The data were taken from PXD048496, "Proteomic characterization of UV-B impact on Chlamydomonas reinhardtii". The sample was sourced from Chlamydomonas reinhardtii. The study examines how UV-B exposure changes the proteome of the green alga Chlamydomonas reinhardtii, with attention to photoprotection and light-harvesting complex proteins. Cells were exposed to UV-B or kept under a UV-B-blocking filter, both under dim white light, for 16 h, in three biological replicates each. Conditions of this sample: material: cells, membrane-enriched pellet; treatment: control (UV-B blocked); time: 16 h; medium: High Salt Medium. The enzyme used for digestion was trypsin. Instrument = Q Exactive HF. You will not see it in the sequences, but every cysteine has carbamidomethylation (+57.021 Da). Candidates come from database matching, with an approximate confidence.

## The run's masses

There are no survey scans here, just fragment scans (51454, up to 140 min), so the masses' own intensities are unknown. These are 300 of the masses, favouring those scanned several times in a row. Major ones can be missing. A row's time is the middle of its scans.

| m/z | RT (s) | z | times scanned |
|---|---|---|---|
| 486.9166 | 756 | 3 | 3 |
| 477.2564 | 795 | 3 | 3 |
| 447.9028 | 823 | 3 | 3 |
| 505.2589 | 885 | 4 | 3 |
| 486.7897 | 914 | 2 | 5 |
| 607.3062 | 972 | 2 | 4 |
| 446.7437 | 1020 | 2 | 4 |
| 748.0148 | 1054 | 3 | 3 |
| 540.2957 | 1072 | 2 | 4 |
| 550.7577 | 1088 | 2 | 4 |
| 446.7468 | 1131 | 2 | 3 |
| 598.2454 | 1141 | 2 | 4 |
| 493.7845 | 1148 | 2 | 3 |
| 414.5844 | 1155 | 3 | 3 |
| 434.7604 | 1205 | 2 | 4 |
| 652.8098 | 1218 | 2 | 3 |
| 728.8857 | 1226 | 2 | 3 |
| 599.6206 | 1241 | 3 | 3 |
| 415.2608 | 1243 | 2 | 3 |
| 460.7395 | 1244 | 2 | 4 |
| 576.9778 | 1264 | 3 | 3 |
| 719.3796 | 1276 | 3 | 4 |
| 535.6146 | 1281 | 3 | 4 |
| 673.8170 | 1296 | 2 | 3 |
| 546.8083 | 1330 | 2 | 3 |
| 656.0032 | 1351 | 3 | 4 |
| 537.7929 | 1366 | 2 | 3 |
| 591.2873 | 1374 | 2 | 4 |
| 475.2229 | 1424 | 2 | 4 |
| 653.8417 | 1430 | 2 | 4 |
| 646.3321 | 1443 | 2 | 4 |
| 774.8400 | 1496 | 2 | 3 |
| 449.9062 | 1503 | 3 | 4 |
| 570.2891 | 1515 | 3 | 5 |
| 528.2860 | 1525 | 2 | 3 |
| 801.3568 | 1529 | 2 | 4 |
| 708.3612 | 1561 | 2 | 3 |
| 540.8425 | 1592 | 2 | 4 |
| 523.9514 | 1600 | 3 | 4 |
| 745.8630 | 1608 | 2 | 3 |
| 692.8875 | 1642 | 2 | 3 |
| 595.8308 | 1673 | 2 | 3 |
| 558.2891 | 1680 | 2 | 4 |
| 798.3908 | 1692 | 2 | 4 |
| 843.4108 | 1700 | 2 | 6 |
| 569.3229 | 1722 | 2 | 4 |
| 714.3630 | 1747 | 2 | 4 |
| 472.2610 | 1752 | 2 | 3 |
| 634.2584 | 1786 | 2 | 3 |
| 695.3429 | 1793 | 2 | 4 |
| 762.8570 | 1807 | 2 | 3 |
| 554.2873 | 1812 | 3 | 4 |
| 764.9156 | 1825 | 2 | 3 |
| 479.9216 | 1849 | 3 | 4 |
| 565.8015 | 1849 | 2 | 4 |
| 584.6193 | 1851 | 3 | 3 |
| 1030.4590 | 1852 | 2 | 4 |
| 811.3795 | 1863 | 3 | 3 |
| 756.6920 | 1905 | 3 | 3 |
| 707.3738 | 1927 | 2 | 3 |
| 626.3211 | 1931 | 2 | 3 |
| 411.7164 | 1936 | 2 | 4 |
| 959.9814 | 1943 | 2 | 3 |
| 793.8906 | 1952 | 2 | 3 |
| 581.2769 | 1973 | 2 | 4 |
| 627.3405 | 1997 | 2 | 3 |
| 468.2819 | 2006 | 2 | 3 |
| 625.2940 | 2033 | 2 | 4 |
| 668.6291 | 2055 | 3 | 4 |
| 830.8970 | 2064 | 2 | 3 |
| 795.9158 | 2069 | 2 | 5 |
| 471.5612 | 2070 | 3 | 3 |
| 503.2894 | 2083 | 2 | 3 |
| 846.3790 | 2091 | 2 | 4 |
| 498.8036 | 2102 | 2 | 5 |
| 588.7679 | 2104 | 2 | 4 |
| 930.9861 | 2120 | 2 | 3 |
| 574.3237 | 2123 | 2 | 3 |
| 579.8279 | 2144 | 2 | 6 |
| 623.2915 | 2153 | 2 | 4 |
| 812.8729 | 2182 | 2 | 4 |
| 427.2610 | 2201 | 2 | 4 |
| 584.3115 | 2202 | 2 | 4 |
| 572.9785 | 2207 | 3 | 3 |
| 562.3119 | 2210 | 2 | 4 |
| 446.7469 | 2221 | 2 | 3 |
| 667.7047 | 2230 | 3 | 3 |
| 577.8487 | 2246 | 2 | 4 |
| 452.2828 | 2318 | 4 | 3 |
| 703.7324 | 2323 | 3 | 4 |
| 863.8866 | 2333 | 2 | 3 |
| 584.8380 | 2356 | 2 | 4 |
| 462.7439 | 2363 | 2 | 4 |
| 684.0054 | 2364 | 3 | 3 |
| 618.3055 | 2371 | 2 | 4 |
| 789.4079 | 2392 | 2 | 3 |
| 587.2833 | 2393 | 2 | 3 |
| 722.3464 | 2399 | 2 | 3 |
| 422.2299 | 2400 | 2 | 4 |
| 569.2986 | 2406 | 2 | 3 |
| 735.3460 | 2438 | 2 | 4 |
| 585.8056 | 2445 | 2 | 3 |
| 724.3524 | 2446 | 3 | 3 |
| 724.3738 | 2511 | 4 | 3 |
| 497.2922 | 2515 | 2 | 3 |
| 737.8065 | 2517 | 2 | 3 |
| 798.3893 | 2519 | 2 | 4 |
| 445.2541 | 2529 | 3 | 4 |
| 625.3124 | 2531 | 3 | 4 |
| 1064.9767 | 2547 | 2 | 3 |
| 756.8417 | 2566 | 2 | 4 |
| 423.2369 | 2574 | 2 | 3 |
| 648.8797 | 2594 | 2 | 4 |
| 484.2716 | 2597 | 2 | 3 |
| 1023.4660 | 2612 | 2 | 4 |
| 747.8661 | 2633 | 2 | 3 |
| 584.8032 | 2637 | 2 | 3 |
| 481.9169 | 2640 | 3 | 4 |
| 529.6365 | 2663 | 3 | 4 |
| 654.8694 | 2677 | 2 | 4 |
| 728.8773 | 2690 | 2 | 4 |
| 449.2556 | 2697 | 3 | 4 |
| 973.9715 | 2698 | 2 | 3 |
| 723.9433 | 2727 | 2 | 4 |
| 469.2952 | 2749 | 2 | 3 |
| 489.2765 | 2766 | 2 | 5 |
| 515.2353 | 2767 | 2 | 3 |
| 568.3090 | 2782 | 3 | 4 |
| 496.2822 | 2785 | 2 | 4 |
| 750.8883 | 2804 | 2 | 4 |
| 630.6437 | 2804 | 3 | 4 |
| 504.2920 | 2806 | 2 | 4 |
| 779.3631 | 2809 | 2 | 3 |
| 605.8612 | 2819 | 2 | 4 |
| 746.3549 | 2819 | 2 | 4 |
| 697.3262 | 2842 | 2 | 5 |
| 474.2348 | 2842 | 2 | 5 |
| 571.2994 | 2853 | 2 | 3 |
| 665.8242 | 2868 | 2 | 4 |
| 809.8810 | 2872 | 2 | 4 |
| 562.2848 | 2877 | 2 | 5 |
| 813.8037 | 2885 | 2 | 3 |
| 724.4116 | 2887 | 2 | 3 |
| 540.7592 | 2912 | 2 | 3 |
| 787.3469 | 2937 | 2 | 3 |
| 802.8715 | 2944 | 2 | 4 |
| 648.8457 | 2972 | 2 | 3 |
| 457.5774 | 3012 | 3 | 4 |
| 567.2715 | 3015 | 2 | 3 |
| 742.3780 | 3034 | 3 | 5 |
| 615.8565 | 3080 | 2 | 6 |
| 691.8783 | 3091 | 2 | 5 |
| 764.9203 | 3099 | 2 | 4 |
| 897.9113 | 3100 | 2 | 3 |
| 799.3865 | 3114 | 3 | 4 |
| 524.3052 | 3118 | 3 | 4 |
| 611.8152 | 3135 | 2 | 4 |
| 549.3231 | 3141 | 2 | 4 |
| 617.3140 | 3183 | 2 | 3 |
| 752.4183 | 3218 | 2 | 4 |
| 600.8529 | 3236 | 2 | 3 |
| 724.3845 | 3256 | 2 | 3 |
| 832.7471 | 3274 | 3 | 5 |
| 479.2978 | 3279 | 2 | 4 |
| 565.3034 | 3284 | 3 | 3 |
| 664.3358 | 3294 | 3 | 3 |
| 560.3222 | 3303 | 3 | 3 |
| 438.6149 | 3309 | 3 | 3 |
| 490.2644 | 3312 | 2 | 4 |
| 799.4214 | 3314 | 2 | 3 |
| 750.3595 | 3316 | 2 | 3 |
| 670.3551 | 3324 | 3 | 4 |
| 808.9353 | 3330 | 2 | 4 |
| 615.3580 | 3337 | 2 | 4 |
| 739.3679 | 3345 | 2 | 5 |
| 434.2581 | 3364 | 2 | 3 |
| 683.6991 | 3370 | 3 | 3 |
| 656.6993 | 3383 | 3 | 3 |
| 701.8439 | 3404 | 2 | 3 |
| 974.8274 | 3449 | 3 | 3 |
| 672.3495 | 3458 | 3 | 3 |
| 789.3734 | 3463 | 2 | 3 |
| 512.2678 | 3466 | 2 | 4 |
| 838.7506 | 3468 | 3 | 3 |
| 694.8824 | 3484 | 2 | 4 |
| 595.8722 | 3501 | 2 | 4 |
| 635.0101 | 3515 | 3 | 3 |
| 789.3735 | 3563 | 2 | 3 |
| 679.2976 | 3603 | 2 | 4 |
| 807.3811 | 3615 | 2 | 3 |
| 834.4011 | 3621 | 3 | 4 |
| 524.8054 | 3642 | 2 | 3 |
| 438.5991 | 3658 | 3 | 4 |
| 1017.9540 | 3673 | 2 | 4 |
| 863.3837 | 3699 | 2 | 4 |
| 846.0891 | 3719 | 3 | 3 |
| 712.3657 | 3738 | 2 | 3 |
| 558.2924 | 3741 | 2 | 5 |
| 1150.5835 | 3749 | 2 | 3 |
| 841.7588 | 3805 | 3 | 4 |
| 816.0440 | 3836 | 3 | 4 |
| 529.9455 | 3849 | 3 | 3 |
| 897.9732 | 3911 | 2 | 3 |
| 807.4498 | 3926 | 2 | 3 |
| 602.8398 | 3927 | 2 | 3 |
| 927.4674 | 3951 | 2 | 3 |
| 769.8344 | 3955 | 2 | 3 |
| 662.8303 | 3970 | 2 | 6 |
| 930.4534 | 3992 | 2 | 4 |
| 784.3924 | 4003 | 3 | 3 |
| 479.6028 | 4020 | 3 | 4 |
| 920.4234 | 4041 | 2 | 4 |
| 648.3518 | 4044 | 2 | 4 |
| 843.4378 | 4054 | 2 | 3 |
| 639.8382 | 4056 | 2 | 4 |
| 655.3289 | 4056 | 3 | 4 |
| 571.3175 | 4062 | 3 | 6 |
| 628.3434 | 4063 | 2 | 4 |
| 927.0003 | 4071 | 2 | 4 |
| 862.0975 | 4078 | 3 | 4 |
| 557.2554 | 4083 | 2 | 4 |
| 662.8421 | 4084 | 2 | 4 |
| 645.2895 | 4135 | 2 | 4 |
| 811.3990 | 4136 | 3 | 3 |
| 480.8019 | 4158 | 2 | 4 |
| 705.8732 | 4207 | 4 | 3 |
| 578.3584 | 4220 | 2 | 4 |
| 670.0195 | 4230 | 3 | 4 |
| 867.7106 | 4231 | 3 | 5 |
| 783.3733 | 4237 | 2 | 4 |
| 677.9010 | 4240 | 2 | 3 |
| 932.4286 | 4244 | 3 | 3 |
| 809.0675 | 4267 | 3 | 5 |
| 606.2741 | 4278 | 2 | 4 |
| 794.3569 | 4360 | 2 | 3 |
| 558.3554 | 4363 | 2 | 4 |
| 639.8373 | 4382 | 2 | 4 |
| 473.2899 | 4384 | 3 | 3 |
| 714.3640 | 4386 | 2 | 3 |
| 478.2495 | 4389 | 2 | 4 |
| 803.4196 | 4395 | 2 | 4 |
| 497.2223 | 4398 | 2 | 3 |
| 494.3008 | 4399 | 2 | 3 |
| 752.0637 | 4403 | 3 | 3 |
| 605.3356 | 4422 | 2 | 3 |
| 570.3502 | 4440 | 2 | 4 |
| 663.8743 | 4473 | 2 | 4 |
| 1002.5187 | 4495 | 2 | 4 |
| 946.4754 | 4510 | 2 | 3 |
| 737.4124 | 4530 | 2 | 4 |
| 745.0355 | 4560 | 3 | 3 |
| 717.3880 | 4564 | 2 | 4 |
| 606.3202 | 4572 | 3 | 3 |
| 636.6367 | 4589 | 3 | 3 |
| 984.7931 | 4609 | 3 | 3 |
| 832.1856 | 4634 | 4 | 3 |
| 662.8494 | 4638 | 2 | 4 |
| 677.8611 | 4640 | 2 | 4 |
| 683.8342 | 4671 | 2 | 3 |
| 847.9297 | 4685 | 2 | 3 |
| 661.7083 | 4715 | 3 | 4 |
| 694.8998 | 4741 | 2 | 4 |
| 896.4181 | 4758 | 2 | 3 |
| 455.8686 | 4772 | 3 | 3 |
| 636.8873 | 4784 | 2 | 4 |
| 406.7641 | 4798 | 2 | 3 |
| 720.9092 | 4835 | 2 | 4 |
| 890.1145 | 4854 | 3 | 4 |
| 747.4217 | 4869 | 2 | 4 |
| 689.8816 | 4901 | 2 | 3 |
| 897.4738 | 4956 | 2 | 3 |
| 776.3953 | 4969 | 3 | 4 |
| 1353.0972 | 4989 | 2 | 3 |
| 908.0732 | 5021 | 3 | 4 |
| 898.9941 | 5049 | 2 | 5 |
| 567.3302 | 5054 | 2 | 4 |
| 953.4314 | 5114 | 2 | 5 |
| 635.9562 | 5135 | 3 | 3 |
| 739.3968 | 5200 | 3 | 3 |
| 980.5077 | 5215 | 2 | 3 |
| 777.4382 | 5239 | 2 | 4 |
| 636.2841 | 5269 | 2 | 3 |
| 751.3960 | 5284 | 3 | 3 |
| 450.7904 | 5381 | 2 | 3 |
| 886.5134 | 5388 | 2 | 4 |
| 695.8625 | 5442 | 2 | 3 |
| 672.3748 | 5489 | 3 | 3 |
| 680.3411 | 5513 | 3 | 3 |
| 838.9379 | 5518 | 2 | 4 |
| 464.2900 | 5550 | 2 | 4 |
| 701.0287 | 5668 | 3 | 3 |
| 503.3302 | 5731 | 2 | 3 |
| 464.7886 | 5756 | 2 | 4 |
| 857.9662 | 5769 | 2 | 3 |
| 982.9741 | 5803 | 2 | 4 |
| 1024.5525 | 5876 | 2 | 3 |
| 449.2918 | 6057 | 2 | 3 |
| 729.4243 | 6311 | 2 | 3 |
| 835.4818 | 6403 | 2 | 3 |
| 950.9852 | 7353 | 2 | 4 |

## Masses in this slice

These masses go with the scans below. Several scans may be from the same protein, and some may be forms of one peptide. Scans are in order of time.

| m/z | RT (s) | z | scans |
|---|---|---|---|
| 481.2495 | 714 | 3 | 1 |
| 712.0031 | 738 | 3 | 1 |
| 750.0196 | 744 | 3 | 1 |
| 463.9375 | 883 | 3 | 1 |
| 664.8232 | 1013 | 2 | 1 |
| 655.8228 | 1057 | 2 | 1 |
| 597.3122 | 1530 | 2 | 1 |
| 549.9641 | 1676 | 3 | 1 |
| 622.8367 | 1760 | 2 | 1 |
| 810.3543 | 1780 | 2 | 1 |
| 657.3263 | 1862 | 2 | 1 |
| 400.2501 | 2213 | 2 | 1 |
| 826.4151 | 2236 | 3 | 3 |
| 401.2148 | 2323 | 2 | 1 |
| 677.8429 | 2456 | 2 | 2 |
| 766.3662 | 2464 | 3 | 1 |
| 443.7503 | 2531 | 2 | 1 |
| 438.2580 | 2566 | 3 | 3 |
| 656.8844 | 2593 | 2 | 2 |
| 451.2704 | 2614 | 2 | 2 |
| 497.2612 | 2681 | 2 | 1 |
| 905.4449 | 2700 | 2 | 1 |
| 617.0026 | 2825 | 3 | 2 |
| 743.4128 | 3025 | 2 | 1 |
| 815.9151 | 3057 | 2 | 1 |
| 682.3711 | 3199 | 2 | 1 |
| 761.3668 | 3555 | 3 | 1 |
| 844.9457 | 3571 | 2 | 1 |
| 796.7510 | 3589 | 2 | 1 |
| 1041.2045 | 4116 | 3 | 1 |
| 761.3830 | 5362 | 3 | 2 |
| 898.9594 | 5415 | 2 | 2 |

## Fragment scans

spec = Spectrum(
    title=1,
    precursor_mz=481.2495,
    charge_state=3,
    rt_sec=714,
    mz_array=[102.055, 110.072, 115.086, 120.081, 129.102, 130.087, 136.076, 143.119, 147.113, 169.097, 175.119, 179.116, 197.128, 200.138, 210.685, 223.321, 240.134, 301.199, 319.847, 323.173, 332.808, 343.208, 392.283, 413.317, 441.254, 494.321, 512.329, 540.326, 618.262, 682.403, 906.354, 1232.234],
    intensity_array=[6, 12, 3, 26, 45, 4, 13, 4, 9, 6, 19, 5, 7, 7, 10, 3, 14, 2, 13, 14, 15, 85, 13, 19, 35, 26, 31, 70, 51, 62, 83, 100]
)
Fragment assignments: y1 +R = 175.119, y3 +PA = 343.208, y5 +CD = 618.262, b5 = 441.254, b6 +V = 540.326, b8 +AA = 682.403, a6 = 512.329
Top hit: RAAAAVAAAACDPAR, 90%
Source protein: SAP domain-containing protein (CHLRE_15g635650v5, A0A0M5MUP5)

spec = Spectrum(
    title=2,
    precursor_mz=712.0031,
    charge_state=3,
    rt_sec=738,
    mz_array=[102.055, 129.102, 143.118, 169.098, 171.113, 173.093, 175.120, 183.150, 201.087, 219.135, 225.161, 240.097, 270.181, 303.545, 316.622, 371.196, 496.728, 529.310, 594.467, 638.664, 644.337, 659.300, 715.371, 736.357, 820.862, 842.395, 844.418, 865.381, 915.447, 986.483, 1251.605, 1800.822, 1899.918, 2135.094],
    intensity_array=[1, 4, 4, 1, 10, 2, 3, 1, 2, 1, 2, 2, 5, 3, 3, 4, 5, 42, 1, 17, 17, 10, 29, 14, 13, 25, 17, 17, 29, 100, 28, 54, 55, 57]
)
Fragment assignments: y1 +R = 175.120, y5 = 529.310, y6 +D = 644.337, y7 +A = 715.371, y8 +E = 844.418, y9 +A = 915.447, y10 +A = 986.483, y12 +HQ = 1251.605, b2 +VA = 171.113, b3 +V = 270.181, b7 = 736.357, y17-CH4SO = 1800.822, b8-H2O = 865.381, a2 = 143.118, int AE-CO = 173.093, int AE = 201.087, imm. E = 102.055
Top hit: VAVAEEHM(ox)HQAAEADSGLPR, 99%
Source protein: SAP domain-containing protein (CHLRE_15g635650v5, A0A0M5MUP5)

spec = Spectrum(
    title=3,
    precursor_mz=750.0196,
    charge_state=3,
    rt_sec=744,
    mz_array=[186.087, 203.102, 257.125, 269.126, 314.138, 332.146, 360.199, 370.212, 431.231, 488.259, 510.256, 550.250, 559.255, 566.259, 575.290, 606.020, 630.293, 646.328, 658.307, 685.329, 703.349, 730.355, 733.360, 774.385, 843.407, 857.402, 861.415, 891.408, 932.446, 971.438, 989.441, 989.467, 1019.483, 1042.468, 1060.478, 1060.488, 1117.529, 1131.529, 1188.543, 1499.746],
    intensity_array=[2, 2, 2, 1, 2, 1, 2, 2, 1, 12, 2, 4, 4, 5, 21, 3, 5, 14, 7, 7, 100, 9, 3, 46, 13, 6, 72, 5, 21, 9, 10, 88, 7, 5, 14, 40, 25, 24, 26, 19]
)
Fragment assignments: y4 = 360.199, y5 +A = 431.231, y6 +G = 488.259, y7 +S = 575.290, y8 +A = 646.328, y9 +G = 703.349, y10 +A = 774.385, y11 +S = 861.415, y12 +A = 932.446, y13 +G = 989.467, y15 +GA = 1117.529, b2 +TT = 203.102, b3 +E = 332.146, b9 = 989.441, b10 +A = 1060.478, b11 +A = 1131.529, b11^2+ = 566.259, b12 +G = 1188.543, b13^2+ +A = 630.293, y9-H2O = 685.329, y11-H2O = 843.407, b3-H2O = 314.138, b9-H2O = 971.438, b10-H2O = 1042.468, int GAG = 186.087, int AGAG = 257.125
Top hit: TTEAKAEEEAAGAGASAGASGAGGAR, 99%
Source protein: SAP domain-containing protein (CHLRE_15g635650v5, A0A0M5MUP5)

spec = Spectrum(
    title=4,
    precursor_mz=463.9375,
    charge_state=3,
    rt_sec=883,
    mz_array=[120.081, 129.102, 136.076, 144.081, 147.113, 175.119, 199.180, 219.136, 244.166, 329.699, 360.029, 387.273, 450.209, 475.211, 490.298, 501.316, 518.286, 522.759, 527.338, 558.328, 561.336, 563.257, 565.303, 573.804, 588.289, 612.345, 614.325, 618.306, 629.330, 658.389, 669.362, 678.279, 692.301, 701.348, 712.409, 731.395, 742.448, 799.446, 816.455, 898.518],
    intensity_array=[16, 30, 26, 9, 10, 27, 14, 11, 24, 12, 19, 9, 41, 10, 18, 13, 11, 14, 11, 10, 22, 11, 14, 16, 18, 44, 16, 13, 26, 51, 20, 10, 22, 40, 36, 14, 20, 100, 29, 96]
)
Fragment assignments: y1 +R = 175.119, y3 +IV = 387.273, y4 +N = 501.316, y7 +GGP = 712.409, y8 +S = 799.446, y9 +V = 898.518, y10^2+ +H = 518.286, y11-NH3^2+ = 573.804, a2 = 199.180
Top hit: ILQHVSGGPNIVR, 99%
Source protein: non-specific serine/threonine protein kinase (CHLRE_12g549800v5, A0A2K3D697)

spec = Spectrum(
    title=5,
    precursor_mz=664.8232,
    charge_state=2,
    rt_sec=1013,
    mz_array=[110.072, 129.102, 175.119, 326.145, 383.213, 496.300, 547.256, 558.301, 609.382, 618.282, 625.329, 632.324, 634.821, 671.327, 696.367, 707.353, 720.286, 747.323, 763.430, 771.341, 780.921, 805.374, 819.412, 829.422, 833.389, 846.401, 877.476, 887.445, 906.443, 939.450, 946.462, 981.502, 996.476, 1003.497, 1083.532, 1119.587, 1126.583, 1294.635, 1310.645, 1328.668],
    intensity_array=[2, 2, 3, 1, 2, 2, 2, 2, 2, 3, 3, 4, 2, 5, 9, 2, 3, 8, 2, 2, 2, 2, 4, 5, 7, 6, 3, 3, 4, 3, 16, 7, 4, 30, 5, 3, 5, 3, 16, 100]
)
Fragment assignments: y4 = 558.301, y7 +FGG = 819.412, y8 +S = 906.443, y9 +P = 1003.497, b3 +STH = 326.145, b8 = 771.341, y1-H2O = 129.102, imm. H = 110.072
Top hit: STHPSFGGPQWK, 90%
Source protein: Uncharacterized protein (CHLRE_09g417200v5, A8J538)

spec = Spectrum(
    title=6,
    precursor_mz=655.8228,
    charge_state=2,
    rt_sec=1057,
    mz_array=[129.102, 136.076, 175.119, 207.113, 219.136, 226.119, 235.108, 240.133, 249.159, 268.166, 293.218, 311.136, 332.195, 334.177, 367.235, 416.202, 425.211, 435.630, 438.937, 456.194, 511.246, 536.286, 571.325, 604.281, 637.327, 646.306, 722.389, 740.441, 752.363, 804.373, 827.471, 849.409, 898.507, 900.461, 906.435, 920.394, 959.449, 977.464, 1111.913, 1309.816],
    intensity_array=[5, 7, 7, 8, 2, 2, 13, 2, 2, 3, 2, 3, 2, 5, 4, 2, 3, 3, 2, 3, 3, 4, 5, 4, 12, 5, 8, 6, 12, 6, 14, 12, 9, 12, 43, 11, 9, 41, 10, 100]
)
Fragment assignments: y3 +ANK = 332.195, y5 +GF = 536.286, y6 +T = 637.327, y7 +D = 752.363, y8 +P = 849.409, y8^2+ = 425.211, y9 +G = 906.435, y10 +A = 977.464, b2 +AY = 235.108, b3 +V = 334.177, y1-H2O = 129.102, y8-H2O^2+ = 416.202, y10-H2O = 959.449, a2 = 207.113, int AGP = 226.119, imm. Y = 136.076
Top hit: AYVAGPDTGFANK, 99%
Source protein: CAP-Gly domain-containing protein (CHLRE_15g636300v5, A0A2K3CWG9)

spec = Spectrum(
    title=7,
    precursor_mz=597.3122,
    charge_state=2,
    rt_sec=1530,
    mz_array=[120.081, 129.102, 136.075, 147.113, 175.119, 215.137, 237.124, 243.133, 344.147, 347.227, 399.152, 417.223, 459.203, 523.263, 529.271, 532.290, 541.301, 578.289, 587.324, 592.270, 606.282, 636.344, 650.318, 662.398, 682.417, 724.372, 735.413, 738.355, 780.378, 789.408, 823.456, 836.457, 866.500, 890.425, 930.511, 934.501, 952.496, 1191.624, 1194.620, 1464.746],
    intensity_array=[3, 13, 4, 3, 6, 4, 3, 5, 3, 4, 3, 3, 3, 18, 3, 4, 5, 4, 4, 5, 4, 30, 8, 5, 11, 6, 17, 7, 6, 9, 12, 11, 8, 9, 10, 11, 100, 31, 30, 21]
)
Fragment assignments: y1 +R = 175.119, y4 +GQY = 523.263, y5 +L = 636.344, y6 +V = 735.413, y7 +T = 836.457, b2 +LE = 243.133, b4 +DT = 459.203, a2 = 215.137, imm. Y = 136.075
Top hit: LEDTVLGQYR, 99%
Source protein: Glucose-6-phosphate 1-dehydrogenase (CHLRE_08g378150v5, A0A2K3DHV5)

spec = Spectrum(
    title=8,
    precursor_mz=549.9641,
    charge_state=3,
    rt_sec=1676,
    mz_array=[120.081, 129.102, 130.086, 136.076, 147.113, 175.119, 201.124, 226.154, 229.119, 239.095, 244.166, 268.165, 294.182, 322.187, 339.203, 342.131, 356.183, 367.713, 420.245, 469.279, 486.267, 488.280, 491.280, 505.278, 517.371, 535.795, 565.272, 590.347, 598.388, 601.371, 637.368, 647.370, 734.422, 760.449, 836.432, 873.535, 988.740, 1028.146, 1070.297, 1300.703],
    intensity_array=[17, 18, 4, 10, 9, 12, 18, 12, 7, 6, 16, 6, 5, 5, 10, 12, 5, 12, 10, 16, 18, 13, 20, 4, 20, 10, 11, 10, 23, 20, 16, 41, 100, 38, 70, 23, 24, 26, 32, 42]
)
Fragment assignments: y1 +K = 147.113, y2 +P = 244.166, y5 +PGA = 469.279, y7 +PA = 637.368, y8 +P = 734.422, y8^2+ = 367.713, y13 = 1300.703, b2 +SL = 201.124, y1-H2O = 129.102, y1-NH3 = 130.086, y2-H2O = 226.154, int PDE = 342.131, imm. F = 120.081
Top hit: SLFPDEPKPPAPGAPK, 90%
Source protein: Zeta-carotene desaturase (CHLRE_07g314150v5, A8I647)

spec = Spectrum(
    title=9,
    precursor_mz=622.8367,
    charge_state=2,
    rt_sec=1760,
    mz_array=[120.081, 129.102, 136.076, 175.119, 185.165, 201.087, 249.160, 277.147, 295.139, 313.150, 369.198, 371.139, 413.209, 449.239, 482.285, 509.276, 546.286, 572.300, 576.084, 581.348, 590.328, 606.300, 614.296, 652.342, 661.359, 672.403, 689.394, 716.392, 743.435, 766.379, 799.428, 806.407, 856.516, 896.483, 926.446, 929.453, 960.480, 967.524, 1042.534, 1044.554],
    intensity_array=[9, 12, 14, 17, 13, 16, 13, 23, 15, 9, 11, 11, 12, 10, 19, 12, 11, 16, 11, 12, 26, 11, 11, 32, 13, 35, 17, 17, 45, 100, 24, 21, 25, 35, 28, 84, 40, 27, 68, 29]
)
Fragment assignments: y7 = 672.403, y8 +A = 743.435, y9 +I = 856.516, b2 +EA = 201.087, y1-H2O = 129.102, b4-H2O = 371.139
Top hit: EAGMIAGANVLAK, 90%
Source protein: SAP domain-containing protein (CHLRE_15g635650v5, A0A0M5MUP5)

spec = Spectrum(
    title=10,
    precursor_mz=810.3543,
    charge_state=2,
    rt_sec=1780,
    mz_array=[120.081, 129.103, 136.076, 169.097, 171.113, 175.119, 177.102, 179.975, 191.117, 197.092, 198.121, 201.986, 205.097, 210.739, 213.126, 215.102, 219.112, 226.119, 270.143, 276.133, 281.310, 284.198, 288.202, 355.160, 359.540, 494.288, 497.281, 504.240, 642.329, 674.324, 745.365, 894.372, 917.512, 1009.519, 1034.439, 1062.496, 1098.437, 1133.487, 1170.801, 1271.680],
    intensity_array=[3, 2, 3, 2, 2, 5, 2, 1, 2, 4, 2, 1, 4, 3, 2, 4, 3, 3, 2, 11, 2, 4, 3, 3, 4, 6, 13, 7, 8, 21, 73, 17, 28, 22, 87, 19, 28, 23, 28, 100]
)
Fragment assignments: y1 +R = 175.119, y4 +EAE = 504.240, y8 = 894.372, y10 +GM(ox) = 1098.437, b2 +GF = 205.097, b3 +A = 276.133, y10-CH4SO = 1034.439, a2 = 177.102, imm. F = 120.081
Top hit: GFAFVGM(ox)SSTDEAER, 90%
Source protein: RRM domain-containing protein (CHLRE_13g602850v5, A0A2K3D171)

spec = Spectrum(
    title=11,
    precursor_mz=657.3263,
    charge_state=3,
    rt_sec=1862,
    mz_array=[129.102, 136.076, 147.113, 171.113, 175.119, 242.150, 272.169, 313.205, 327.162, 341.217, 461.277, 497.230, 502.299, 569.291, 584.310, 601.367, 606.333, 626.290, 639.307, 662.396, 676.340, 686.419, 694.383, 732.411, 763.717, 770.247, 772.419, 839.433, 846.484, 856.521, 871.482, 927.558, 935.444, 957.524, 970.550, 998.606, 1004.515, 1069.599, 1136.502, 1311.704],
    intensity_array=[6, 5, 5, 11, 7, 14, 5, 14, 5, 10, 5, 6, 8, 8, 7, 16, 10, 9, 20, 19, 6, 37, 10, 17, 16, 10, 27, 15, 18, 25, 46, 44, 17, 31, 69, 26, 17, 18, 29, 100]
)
Fragment assignments: y1 +R = 175.119, y4 +EVV = 502.299, y5 +V = 601.367, y6 +M = 732.411, y8 +PQ = 957.524, b6 = 497.230, b8 +AA = 639.307
Top hit: APAADAAAATSDPQMVEVVR, 90%
Source protein: Uncharacterized protein (CHLRE_02g111800v5, A0A2K3E312)

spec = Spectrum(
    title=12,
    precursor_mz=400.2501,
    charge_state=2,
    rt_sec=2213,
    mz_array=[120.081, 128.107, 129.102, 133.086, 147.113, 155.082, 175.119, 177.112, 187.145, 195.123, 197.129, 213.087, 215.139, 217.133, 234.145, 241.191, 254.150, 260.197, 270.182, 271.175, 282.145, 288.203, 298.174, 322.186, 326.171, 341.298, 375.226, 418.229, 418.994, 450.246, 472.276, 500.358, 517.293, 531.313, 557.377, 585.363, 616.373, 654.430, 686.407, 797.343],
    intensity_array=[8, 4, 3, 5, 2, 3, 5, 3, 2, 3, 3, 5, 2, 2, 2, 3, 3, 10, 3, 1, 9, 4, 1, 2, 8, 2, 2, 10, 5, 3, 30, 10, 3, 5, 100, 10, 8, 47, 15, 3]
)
Fragment assignments: y1 +K = 147.113, y2 +L = 260.197, y3 +D = 375.226, y4 +P = 472.276, y5 +L = 585.363, y6 +T = 686.407, b2 +LT = 215.139, y1-H2O = 129.102, b2-H2O = 197.129, a2 = 187.145, int LPD = 326.171
Top hit: LTLPDLK, 99%
Source protein: SAP domain-containing protein (CHLRE_15g635650v5, A0A0M5MUP5)

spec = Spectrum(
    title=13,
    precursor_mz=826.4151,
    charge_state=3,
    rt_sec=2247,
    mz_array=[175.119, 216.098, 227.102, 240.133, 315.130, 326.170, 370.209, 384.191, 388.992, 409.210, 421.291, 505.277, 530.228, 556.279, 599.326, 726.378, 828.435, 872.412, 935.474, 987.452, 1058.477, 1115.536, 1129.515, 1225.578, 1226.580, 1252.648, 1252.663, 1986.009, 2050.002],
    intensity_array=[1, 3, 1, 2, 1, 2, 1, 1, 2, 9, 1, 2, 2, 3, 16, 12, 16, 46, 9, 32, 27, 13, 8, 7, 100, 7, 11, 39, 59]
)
Fragment assignments: y1 +R = 175.119, y5 = 599.326, y8 +GSE = 872.412, y9 +N(deam) = 987.452, y10 +A = 1058.477, y11 +A = 1129.515, y12 +P = 1226.580, b5 = 370.209, b8 +DQL = 726.378, int PE = 227.102, int PAA = 240.133, int ADQ = 315.130, int PEV = 326.170
Top hit: VAAGADQLPEVTVPAAN(deam)GSEPQQAR, 90%
Source protein: Uncharacterized protein (CHLRE_02g111800v5, A0A2K3E312)

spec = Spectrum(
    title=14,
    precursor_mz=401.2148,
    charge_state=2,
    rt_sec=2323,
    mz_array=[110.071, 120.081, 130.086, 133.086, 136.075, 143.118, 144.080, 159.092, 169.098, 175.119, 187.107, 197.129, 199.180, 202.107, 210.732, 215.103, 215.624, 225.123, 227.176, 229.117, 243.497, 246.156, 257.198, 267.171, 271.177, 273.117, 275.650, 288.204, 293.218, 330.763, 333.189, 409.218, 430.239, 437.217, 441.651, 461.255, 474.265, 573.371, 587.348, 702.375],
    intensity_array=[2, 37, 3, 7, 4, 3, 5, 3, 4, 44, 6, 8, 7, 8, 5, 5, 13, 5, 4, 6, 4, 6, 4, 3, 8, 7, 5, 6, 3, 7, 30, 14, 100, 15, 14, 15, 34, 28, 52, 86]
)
Fragment assignments: y1 +R = 175.119, y2 +A = 246.156, y3 +S = 333.189, y4 +P = 430.239, y4^2+ = 215.624, b2 +(pyro)-QL = 225.123, a2 = 197.129, imm. F = 120.081
Top hit: (pyro)-QLFPSAR, 60%
Source protein: Zeta-carotene desaturase (CHLRE_07g314150v5, A8I647), if the peptide is right

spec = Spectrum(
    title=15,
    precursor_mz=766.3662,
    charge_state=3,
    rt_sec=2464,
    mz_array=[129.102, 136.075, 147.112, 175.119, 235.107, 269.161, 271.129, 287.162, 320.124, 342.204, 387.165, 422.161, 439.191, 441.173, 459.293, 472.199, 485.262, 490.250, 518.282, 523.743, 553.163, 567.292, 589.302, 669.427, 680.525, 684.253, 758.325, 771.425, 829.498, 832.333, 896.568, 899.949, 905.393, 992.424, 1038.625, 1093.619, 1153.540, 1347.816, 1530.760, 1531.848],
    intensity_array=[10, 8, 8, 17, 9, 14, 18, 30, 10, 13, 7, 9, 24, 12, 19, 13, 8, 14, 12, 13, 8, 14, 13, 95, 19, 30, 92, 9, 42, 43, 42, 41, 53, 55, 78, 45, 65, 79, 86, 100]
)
Fragment assignments: none
Top hit: not identified

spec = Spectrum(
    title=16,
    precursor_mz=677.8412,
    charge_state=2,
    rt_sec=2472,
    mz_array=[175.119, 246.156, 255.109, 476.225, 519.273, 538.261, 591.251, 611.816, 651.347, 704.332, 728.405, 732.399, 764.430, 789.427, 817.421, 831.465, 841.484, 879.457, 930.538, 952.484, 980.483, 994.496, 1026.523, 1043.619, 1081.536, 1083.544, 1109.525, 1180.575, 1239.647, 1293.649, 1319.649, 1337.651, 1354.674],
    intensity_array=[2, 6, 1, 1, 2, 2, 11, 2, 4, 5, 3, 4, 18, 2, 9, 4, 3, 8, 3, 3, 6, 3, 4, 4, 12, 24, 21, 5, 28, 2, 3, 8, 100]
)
Fragment assignments: y1 +R = 175.119, y2 +A = 246.156, y4 +YE = 538.261, y5 +I = 651.347, y6 +L = 764.430, y7 +D = 879.457, y8 +F = 1026.523, y9 +G = 1083.544, y10 +R = 1239.647, b4 = 476.225, b5 +D = 591.251, b6 +L = 704.332, b7 +I = 817.421, b8 +Y = 980.483, b9 +E = 1109.525, y10-NH3^2+ = 611.816, b2-NH3 = 255.109, a7 = 789.427, a8 = 952.484, a9 = 1081.536, prec = 1354.674
Top hit: DRGFDLIYEAR, 99%
Source protein: Oxygen-evolving enhancer protein 3, chloroplastic (PSBQ, P12852)

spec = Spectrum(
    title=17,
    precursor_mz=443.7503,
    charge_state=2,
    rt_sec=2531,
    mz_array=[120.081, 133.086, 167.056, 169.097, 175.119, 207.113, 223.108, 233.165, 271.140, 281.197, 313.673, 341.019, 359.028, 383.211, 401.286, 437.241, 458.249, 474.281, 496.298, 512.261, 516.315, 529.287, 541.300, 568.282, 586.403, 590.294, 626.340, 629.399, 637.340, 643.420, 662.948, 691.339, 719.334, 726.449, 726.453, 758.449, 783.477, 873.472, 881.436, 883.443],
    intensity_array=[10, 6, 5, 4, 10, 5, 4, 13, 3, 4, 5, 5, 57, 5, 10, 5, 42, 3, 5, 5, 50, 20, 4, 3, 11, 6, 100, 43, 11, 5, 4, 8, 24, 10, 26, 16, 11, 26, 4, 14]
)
Fragment assignments: y1 +R = 175.119, y3 +PW = 458.249, y4 +A = 529.287, y5 +P = 626.340, y5^2+ = 313.673, y4-NH3 = 512.261, a2 = 233.165, imm. F = 120.081
Top hit: FLPAPWR, 95%
Source protein: Zeta-carotene desaturase (CHLRE_07g314150v5, A8I647)

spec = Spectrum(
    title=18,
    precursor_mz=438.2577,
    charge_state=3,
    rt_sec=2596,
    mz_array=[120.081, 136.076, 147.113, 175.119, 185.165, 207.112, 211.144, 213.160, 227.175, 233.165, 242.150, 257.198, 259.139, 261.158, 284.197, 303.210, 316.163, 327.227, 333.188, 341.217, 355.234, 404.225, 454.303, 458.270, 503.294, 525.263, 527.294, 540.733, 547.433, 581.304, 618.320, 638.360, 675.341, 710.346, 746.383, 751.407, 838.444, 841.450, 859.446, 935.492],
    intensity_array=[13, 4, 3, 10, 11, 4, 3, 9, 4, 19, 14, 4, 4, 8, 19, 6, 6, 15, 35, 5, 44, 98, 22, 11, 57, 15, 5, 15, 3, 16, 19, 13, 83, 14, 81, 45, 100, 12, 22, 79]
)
Fragment assignments: y1 +R = 175.119, y3 +GT = 333.188, y4 +A = 404.225, y5 +V = 503.294, y6 +D = 618.320, y7 +G = 675.341, y8 +A = 746.383, b2 +LV = 213.160, b3 +A = 284.197, b4 +A = 355.234, b5 +V = 454.303, y2-NH3 = 259.139, y3-NH3 = 316.163, y9-H2O = 841.450, a2 = 185.165, int VAA = 242.150, int VAAV = 341.217
Top hit: LVAAVLAGDVAGTR, 99%
Source protein: Uncharacterized protein (CHLRE_09g417200v5, A8J538)

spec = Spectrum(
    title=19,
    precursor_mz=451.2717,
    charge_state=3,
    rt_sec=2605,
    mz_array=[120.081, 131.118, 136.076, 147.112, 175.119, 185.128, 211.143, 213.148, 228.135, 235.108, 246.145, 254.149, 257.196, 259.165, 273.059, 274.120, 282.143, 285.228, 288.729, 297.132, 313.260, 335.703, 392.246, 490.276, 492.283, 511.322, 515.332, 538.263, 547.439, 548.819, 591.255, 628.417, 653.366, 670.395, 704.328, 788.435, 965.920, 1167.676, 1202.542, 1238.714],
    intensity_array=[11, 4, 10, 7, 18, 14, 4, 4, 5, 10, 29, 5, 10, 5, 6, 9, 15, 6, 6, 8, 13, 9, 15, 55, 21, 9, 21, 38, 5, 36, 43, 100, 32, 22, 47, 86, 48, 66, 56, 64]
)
Fragment assignments: y1 +R = 175.119, y5 = 670.395, y5^2+ = 335.703, y6^2+ +L = 392.246, y8^2+ +AE = 492.283, y9^2+ +L = 548.819, y10 +A = 1167.676, y11 +A = 1238.714, b2 +LA = 185.128, y5-NH3 = 653.366
Top hit: LAALAELPLERR, 99%
Source protein: SAP domain-containing protein (CHLRE_15g635650v5, A0A0M5MUP5)

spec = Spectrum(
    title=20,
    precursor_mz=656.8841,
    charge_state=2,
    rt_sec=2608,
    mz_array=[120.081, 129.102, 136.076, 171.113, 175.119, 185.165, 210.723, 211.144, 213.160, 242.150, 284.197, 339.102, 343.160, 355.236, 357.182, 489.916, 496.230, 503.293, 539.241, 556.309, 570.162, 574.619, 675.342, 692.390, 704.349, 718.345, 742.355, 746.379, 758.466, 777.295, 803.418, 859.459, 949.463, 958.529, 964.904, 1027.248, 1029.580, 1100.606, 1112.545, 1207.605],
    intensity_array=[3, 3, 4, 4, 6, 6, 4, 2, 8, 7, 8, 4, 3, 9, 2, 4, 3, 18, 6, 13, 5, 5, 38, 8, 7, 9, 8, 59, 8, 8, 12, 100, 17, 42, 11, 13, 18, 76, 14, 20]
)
Same neutral mass as scan 18, in a different charge state and at about the same time. Recurring here: scan 18's b2, b3, b4, y1, y5, y7 and y8.
Fragment assignments: y1 +R = 175.119, y5 = 503.293, y7 +GD = 675.342, y8 +A = 746.379, y9 +L = 859.459, y10 +V = 958.529, y12 +AA = 1100.606, b2 +LV = 213.160, b3 +A = 284.197, b4 +A = 355.236, a2 = 185.165, int VA = 171.113, int VAA = 242.150, int AGDV = 343.160
Top hit: LVAAVLAGDVAGTR, 99%
Source protein: Uncharacterized protein (CHLRE_09g417200v5, A8J538)

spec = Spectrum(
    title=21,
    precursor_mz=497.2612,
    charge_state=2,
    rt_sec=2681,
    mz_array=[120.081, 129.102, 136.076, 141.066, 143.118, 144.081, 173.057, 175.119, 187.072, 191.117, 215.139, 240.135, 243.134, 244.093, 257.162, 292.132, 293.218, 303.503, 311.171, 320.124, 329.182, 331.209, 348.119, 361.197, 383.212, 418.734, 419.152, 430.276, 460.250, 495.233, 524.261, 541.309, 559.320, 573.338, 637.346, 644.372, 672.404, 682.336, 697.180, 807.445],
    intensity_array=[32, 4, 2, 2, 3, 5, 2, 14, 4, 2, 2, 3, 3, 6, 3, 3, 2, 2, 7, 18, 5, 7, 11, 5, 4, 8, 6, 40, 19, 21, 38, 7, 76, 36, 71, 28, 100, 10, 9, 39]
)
Fragment assignments: y1 +R = 175.119, y2 +W = 361.197, y3 +Y = 524.261, y4 +I = 637.346, y6 +GL = 807.445, b2 +AD = 187.072, b3 +G = 244.093, imm. Y = 136.076
Top hit: ADGLIYWR, 99%
Source protein: Fe-S metabolism associated domain-containing protein (CHLRE_06g309717v5, A0A2K3DRL8)

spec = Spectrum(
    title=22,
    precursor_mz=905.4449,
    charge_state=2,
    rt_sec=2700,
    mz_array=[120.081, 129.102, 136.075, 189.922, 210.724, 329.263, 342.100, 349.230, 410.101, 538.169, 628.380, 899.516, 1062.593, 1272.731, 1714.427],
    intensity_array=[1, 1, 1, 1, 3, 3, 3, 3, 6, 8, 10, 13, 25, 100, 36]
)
Fragment assignments: y6 = 628.380, y9 +AVT = 899.516, y10 +Y = 1062.593, y12 +PI = 1272.731, b3 +M(ox)DM(ox) = 410.101, b4 +Q = 538.169, imm. Y = 136.075
Top hit: M(ox)DM(ox)QPIYAVTPATLAR, 90%
Source protein: SAP domain-containing protein (CHLRE_15g635650v5, A0A0M5MUP5)

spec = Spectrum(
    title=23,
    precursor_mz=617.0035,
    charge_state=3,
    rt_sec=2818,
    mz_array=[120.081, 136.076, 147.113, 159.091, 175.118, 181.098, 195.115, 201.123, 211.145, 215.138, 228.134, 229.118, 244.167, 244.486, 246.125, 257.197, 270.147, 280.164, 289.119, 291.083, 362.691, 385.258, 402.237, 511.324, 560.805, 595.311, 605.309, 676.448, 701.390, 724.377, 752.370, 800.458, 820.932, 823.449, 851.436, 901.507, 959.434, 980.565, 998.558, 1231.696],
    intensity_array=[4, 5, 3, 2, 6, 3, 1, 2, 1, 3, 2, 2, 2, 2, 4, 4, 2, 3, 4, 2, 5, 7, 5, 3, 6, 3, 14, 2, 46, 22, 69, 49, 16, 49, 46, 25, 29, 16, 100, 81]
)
Fragment assignments: y1 +R = 175.118, y3 +PL = 385.258, y6 +TSQ = 701.390, y7 +V = 800.458, y8 +T = 901.507, y9 +P = 998.558, b5 = 605.309, b6 +F = 752.370, b7 +V = 851.436, y9-H2O = 980.565, a6 = 724.377, a7 = 823.449, int TV = 201.123, int PL = 211.145, int DI = 229.118, imm. F = 120.081, imm. Y = 136.076
Top hit: GRDIYFVPTVTSQPLR, 99%
Source protein: Uncharacterized protein (CHLRE_02g111800v5, A0A2K3E312)

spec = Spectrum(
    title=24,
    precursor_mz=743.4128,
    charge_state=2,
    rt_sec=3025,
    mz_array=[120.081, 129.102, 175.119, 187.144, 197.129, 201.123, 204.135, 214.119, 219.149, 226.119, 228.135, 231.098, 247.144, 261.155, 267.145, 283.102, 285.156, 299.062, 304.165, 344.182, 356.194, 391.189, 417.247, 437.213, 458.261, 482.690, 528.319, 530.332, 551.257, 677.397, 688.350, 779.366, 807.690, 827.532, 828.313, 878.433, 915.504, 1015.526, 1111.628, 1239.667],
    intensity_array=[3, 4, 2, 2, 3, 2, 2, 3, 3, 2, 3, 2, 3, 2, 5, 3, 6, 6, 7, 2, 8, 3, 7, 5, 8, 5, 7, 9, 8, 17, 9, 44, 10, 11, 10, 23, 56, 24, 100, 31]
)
Fragment assignments: y1 +R = 175.119, y8 = 915.504, y8^2+ = 458.261, y10 +PV = 1111.628, b2 +FV = 247.144, b3 +G = 304.165, a2 = 219.149, int PV = 197.129, int GAP = 226.119, int VGA = 228.135, imm. F = 120.081
Top hit: FVGAPVPCGVIITR, 90%
Source protein: Serine decarboxylase (CHLRE_01g038250v5, A0A2K3E765)

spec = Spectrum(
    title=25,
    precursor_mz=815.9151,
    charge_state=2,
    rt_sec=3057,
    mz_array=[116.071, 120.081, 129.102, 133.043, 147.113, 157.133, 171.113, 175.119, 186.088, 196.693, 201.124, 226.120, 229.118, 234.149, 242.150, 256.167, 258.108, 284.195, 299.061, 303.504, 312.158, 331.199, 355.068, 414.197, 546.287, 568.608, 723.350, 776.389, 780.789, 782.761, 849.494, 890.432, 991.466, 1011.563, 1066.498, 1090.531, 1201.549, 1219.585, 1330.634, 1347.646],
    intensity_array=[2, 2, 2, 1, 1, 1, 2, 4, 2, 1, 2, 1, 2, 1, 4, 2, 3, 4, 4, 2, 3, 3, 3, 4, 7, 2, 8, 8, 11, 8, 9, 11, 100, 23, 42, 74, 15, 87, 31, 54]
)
Fragment assignments: y1 +R = 175.119, y4 +ELE = 546.287, y6 +TE = 776.389, y7 +N = 890.432, y8 +T = 991.466, y9 +V = 1090.531, y10 +E = 1219.585, y11 +Q = 1347.646, b2 +GL = 171.113, b3 +I = 284.195, y10-H2O = 1201.549, y11-NH3 = 1330.634, int VT = 201.124, int EV = 229.118, int IQ = 242.150, int QE = 258.108
Top hit: GLIQEVTNTEELER, 99%
Source protein: Tyrosine--tRNA ligase (CHLRE_13g606050v5, A8JAY5)

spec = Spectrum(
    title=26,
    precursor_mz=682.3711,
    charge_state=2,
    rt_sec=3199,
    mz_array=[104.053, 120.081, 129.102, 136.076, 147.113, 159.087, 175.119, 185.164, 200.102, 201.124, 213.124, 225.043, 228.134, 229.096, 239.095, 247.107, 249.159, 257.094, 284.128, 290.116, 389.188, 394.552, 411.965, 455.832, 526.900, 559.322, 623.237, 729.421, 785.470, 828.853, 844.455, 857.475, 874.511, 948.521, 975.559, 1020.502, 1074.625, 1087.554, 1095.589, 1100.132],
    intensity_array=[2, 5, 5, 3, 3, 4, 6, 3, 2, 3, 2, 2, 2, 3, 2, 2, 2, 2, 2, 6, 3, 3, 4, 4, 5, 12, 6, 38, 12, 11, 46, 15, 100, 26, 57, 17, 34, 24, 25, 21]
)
Fragment assignments: y1 +R = 175.119, y7 = 874.511, y8 +T = 975.559, y9 +V = 1074.625, b3 +TGM = 290.116, b4 +V = 389.188, int VT = 201.124, int VQ = 228.134, imm. M = 104.053, imm. Y = 136.076
Top hit: TGMVTPVQVYLR, 90%
Source protein: SAP domain-containing protein (CHLRE_15g635650v5, A0A0M5MUP5)

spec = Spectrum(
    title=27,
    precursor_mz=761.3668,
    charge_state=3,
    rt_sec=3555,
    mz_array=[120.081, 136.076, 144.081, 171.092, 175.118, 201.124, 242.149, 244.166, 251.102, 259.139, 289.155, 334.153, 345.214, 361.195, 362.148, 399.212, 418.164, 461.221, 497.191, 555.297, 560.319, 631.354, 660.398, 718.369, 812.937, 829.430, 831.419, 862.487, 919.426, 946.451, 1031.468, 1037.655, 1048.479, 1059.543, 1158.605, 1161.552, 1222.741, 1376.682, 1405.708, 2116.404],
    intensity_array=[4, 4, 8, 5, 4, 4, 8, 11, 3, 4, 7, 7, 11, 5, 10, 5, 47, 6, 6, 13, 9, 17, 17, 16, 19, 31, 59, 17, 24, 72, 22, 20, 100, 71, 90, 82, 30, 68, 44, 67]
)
Fragment assignments: y1 +R = 175.118, y3 +HS = 399.212, y5 +GV = 555.297, y6 +Y = 718.369, y8 +SN = 919.426, y9 +E = 1048.479, y10 +I = 1161.552, y12 +PF = 1405.708, b2 +YS = 251.102, y9-NH3 = 1031.468, imm. F = 120.081, imm. Y = 136.076
Top hit: YSINNLGDPFIESNYGVHSR, 90%
Source protein: Serine decarboxylase (CHLRE_01g038250v5, A0A2K3E765)

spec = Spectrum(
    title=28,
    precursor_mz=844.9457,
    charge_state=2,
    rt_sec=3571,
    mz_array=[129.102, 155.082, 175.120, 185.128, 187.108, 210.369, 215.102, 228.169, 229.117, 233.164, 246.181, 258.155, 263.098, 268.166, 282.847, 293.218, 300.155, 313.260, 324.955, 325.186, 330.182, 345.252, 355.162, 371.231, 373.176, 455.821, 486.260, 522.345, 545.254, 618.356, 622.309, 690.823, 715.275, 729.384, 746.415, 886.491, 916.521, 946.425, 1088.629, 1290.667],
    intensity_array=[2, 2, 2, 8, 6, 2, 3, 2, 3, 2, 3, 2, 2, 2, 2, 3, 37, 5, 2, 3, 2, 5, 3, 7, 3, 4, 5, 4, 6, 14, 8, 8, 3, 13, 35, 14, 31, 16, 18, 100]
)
Fragment assignments: y2 +VK = 246.181, y3 +V = 345.252, y5 +SW = 618.356, y6 +Q = 746.415, y8 +AV = 916.521, y10 +TA = 1088.629, y12 +SD = 1290.667, b2 +AL = 185.128, b3 +D = 300.155, b5 +VS = 486.260, y1-H2O = 129.102, y2-H2O = 228.169, y6-NH3 = 729.384, int VS = 187.108, int DV = 215.102, int LD = 229.117
Top hit: ALDVSDTAAVQSWVVK, 99%
Source protein: Uncharacterized protein (CHLRE_09g417200v5, A8J538)

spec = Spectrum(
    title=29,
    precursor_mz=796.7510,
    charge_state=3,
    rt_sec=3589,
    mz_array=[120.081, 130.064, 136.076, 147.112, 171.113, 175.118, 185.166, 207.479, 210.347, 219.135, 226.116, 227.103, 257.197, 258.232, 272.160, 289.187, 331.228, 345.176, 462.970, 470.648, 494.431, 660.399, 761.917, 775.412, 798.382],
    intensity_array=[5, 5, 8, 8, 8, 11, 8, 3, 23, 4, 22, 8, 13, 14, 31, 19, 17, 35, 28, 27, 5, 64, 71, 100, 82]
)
Fragment assignments: none
Top hit: unidentified

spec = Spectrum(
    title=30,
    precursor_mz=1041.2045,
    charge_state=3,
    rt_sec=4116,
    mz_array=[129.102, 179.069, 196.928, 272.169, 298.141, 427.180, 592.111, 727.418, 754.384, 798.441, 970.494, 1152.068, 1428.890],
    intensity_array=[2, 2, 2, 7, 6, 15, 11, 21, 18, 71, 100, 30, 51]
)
Fragment assignments: y2 +PR = 272.169, y7 = 727.418, y8 +A = 798.441, y10 +GD = 970.494
Top hit: ATEALKPGAATQLDAATLEEVAGDAPSASLPR, 60%
Source protein: Tyrosine--tRNA ligase (CHLRE_13g606050v5, A8JAY5), if the peptide is right

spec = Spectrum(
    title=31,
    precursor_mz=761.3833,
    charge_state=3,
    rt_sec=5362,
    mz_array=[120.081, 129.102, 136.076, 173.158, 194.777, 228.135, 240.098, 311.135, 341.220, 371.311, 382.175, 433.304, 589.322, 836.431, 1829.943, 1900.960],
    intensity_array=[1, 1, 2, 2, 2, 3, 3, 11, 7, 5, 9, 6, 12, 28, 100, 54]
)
Fragment assignments: y15^2+ = 836.431, y17 +SA = 1829.943, y18 +A = 1900.960, b2 +(pyro)-QQ = 240.098, b3 +A = 311.135, b4 +A = 382.175, int VQ = 228.135, int LVQ = 341.220
Top hit: (pyro)-QQAAASALAAALVQSEERAEER, 60%
Source protein: Uncharacterized protein (CHLRE_09g417200v5, A8J538), if the peptide is right

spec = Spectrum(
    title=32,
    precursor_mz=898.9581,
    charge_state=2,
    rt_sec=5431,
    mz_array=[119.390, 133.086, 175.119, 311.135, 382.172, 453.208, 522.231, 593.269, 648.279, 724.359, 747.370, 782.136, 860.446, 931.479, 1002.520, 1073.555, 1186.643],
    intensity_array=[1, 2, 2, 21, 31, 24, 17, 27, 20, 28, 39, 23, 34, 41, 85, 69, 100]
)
Fragment assignments: y1 +R = 175.119, y6 = 747.370, y7 +L = 860.446, y8 +A = 931.479, y9 +A = 1002.520, y10 +A = 1073.555, y11 +L = 1186.643, b3 +(pyro)-QQA = 311.135, b4 +A = 382.172, b5 +A = 453.208, b8 +SAL = 724.359, b6-H2O = 522.231, b7-H2O = 593.269
Top hit: (pyro)-QQAAASALAAALVQSEER, 99%
Source protein: Uncharacterized protein (CHLRE_09g417200v5, A8J538)

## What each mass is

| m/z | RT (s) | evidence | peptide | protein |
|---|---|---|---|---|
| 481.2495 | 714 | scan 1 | RAAAAVAAAACDPAR | SAP domain-containing protein (A0A0M5MUP5) |
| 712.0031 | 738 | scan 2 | VAVAEEHM(ox)HQAAEADSGLPR | SAP domain-containing protein (A0A0M5MUP5) |
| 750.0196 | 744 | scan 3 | TTEAKAEEEAAGAGASAGASGAGGAR | SAP domain-containing protein (A0A0M5MUP5) |
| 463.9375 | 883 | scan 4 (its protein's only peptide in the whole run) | ILQHVSGGPNIVR | non-specific serine/threonine protein kinase (A0A2K3D697) (rests on one peptide) |
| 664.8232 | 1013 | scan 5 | STHPSFGGPQWK | Uncharacterized protein (A8J538) |
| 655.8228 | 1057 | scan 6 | AYVAGPDTGFANK | CAP-Gly domain-containing protein (A0A2K3CWG9) |
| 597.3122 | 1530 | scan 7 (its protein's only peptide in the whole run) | LEDTVLGQYR | Glucose-6-phosphate 1-dehydrogenase (A0A2K3DHV5) (rests on one peptide) |
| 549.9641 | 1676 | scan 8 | SLFPDEPKPPAPGAPK | Zeta-carotene desaturase (A8I647) |
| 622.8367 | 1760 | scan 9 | EAGMIAGANVLAK | SAP domain-containing protein (A0A0M5MUP5) |
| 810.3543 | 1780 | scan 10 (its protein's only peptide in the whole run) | GFAFVGM(ox)SSTDEAER | RRM domain-containing protein (A0A2K3D171) (rests on one peptide) |
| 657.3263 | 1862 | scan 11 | APAADAAAATSDPQMVEVVR | Uncharacterized protein (A0A2K3E312) |
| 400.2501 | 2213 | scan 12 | LTLPDLK | SAP domain-containing protein (A0A0M5MUP5) |
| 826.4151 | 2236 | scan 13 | VAAGADQLPEVTVPAAN(deam)GSEPQQAR | Uncharacterized protein (A0A2K3E312) |
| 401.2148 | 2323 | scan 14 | (pyro)-QLFPSAR (uncertain) | Zeta-carotene desaturase (A8I647), if the peptide is right |
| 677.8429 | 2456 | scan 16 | DRGFDLIYEAR | PSBQ |
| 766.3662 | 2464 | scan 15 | no label | - |
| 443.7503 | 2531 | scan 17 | FLPAPWR | Zeta-carotene desaturase (A8I647) |
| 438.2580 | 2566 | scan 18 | LVAAVLAGDVAGTR | Uncharacterized protein (A8J538) |
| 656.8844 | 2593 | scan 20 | LVAAVLAGDVAGTR | Uncharacterized protein (A8J538) |
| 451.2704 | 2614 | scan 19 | LAALAELPLERR | SAP domain-containing protein (A0A0M5MUP5) |
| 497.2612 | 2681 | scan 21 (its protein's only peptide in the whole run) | ADGLIYWR | Fe-S metabolism associated domain-containing protein (A0A2K3DRL8) (rests on one peptide) |
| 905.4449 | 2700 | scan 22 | M(ox)DM(ox)QPIYAVTPATLAR | SAP domain-containing protein (A0A0M5MUP5) |
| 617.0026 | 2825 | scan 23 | GRDIYFVPTVTSQPLR | Uncharacterized protein (A0A2K3E312) |
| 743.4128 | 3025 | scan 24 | FVGAPVPCGVIITR | Serine decarboxylase (A0A2K3E765) |
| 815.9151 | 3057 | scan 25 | GLIQEVTNTEELER | Tyrosine--tRNA ligase (A8JAY5) |
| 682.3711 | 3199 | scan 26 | TGMVTPVQVYLR | SAP domain-containing protein (A0A0M5MUP5) |
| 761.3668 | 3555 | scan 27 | YSINNLGDPFIESNYGVHSR | Serine decarboxylase (A0A2K3E765) |
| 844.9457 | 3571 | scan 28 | ALDVSDTAAVQSWVVK | Uncharacterized protein (A8J538) |
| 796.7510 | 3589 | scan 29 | no label | - |
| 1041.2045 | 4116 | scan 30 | ATEALKPGAATQLDAATLEEVAGDAPSASLPR (uncertain) | Tyrosine--tRNA ligase (A8JAY5), if the peptide is right |
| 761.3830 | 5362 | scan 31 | (pyro)-QQAAASALAAALVQSEERAEER (uncertain) | Uncharacterized protein (A8J538), if the peptide is right |
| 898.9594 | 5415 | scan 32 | (pyro)-QQAAASALAAALVQSEER | Uncharacterized protein (A8J538) |

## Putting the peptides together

- Scans 1, 2, 3, 9, 12, 19, 22 and 26: 8 peptides of SAP domain-containing protein (CHLRE_15g635650v5, A0A0M5MUP5). These scans cover residues 418-424, 587-612, 1438-1457, 1619-1630, 2030-2042, 2114-2129 and 2422-2447 of its 2794 residues.
- Scans 5, 18, 20, 28 and 32: 4 peptides of Uncharacterized protein (CHLRE_09g417200v5, A8J538). These scans cover residues 97-114, 268-281, 330-345 and 368-379 of its 420 residues. Scan 31 may belong here too.
- Scans 8 and 17: 2 peptides of Zeta-carotene desaturase (CHLRE_07g314150v5, A8I647). These scans cover residues 63-78 and 373-379 of its 582 residues. Scan 14 may belong here too.
- Scans 11, 13 and 23: 3 peptides of Uncharacterized protein (CHLRE_02g111800v5, A0A2K3E312). These scans cover residues 190-214, 281-296 and 323-342 of its 438 residues.
- Scans 24 and 27: 2 peptides of Serine decarboxylase (CHLRE_01g038250v5, A0A2K3E765). These scans cover residues 120-139 and 310-323 of its 471 residues.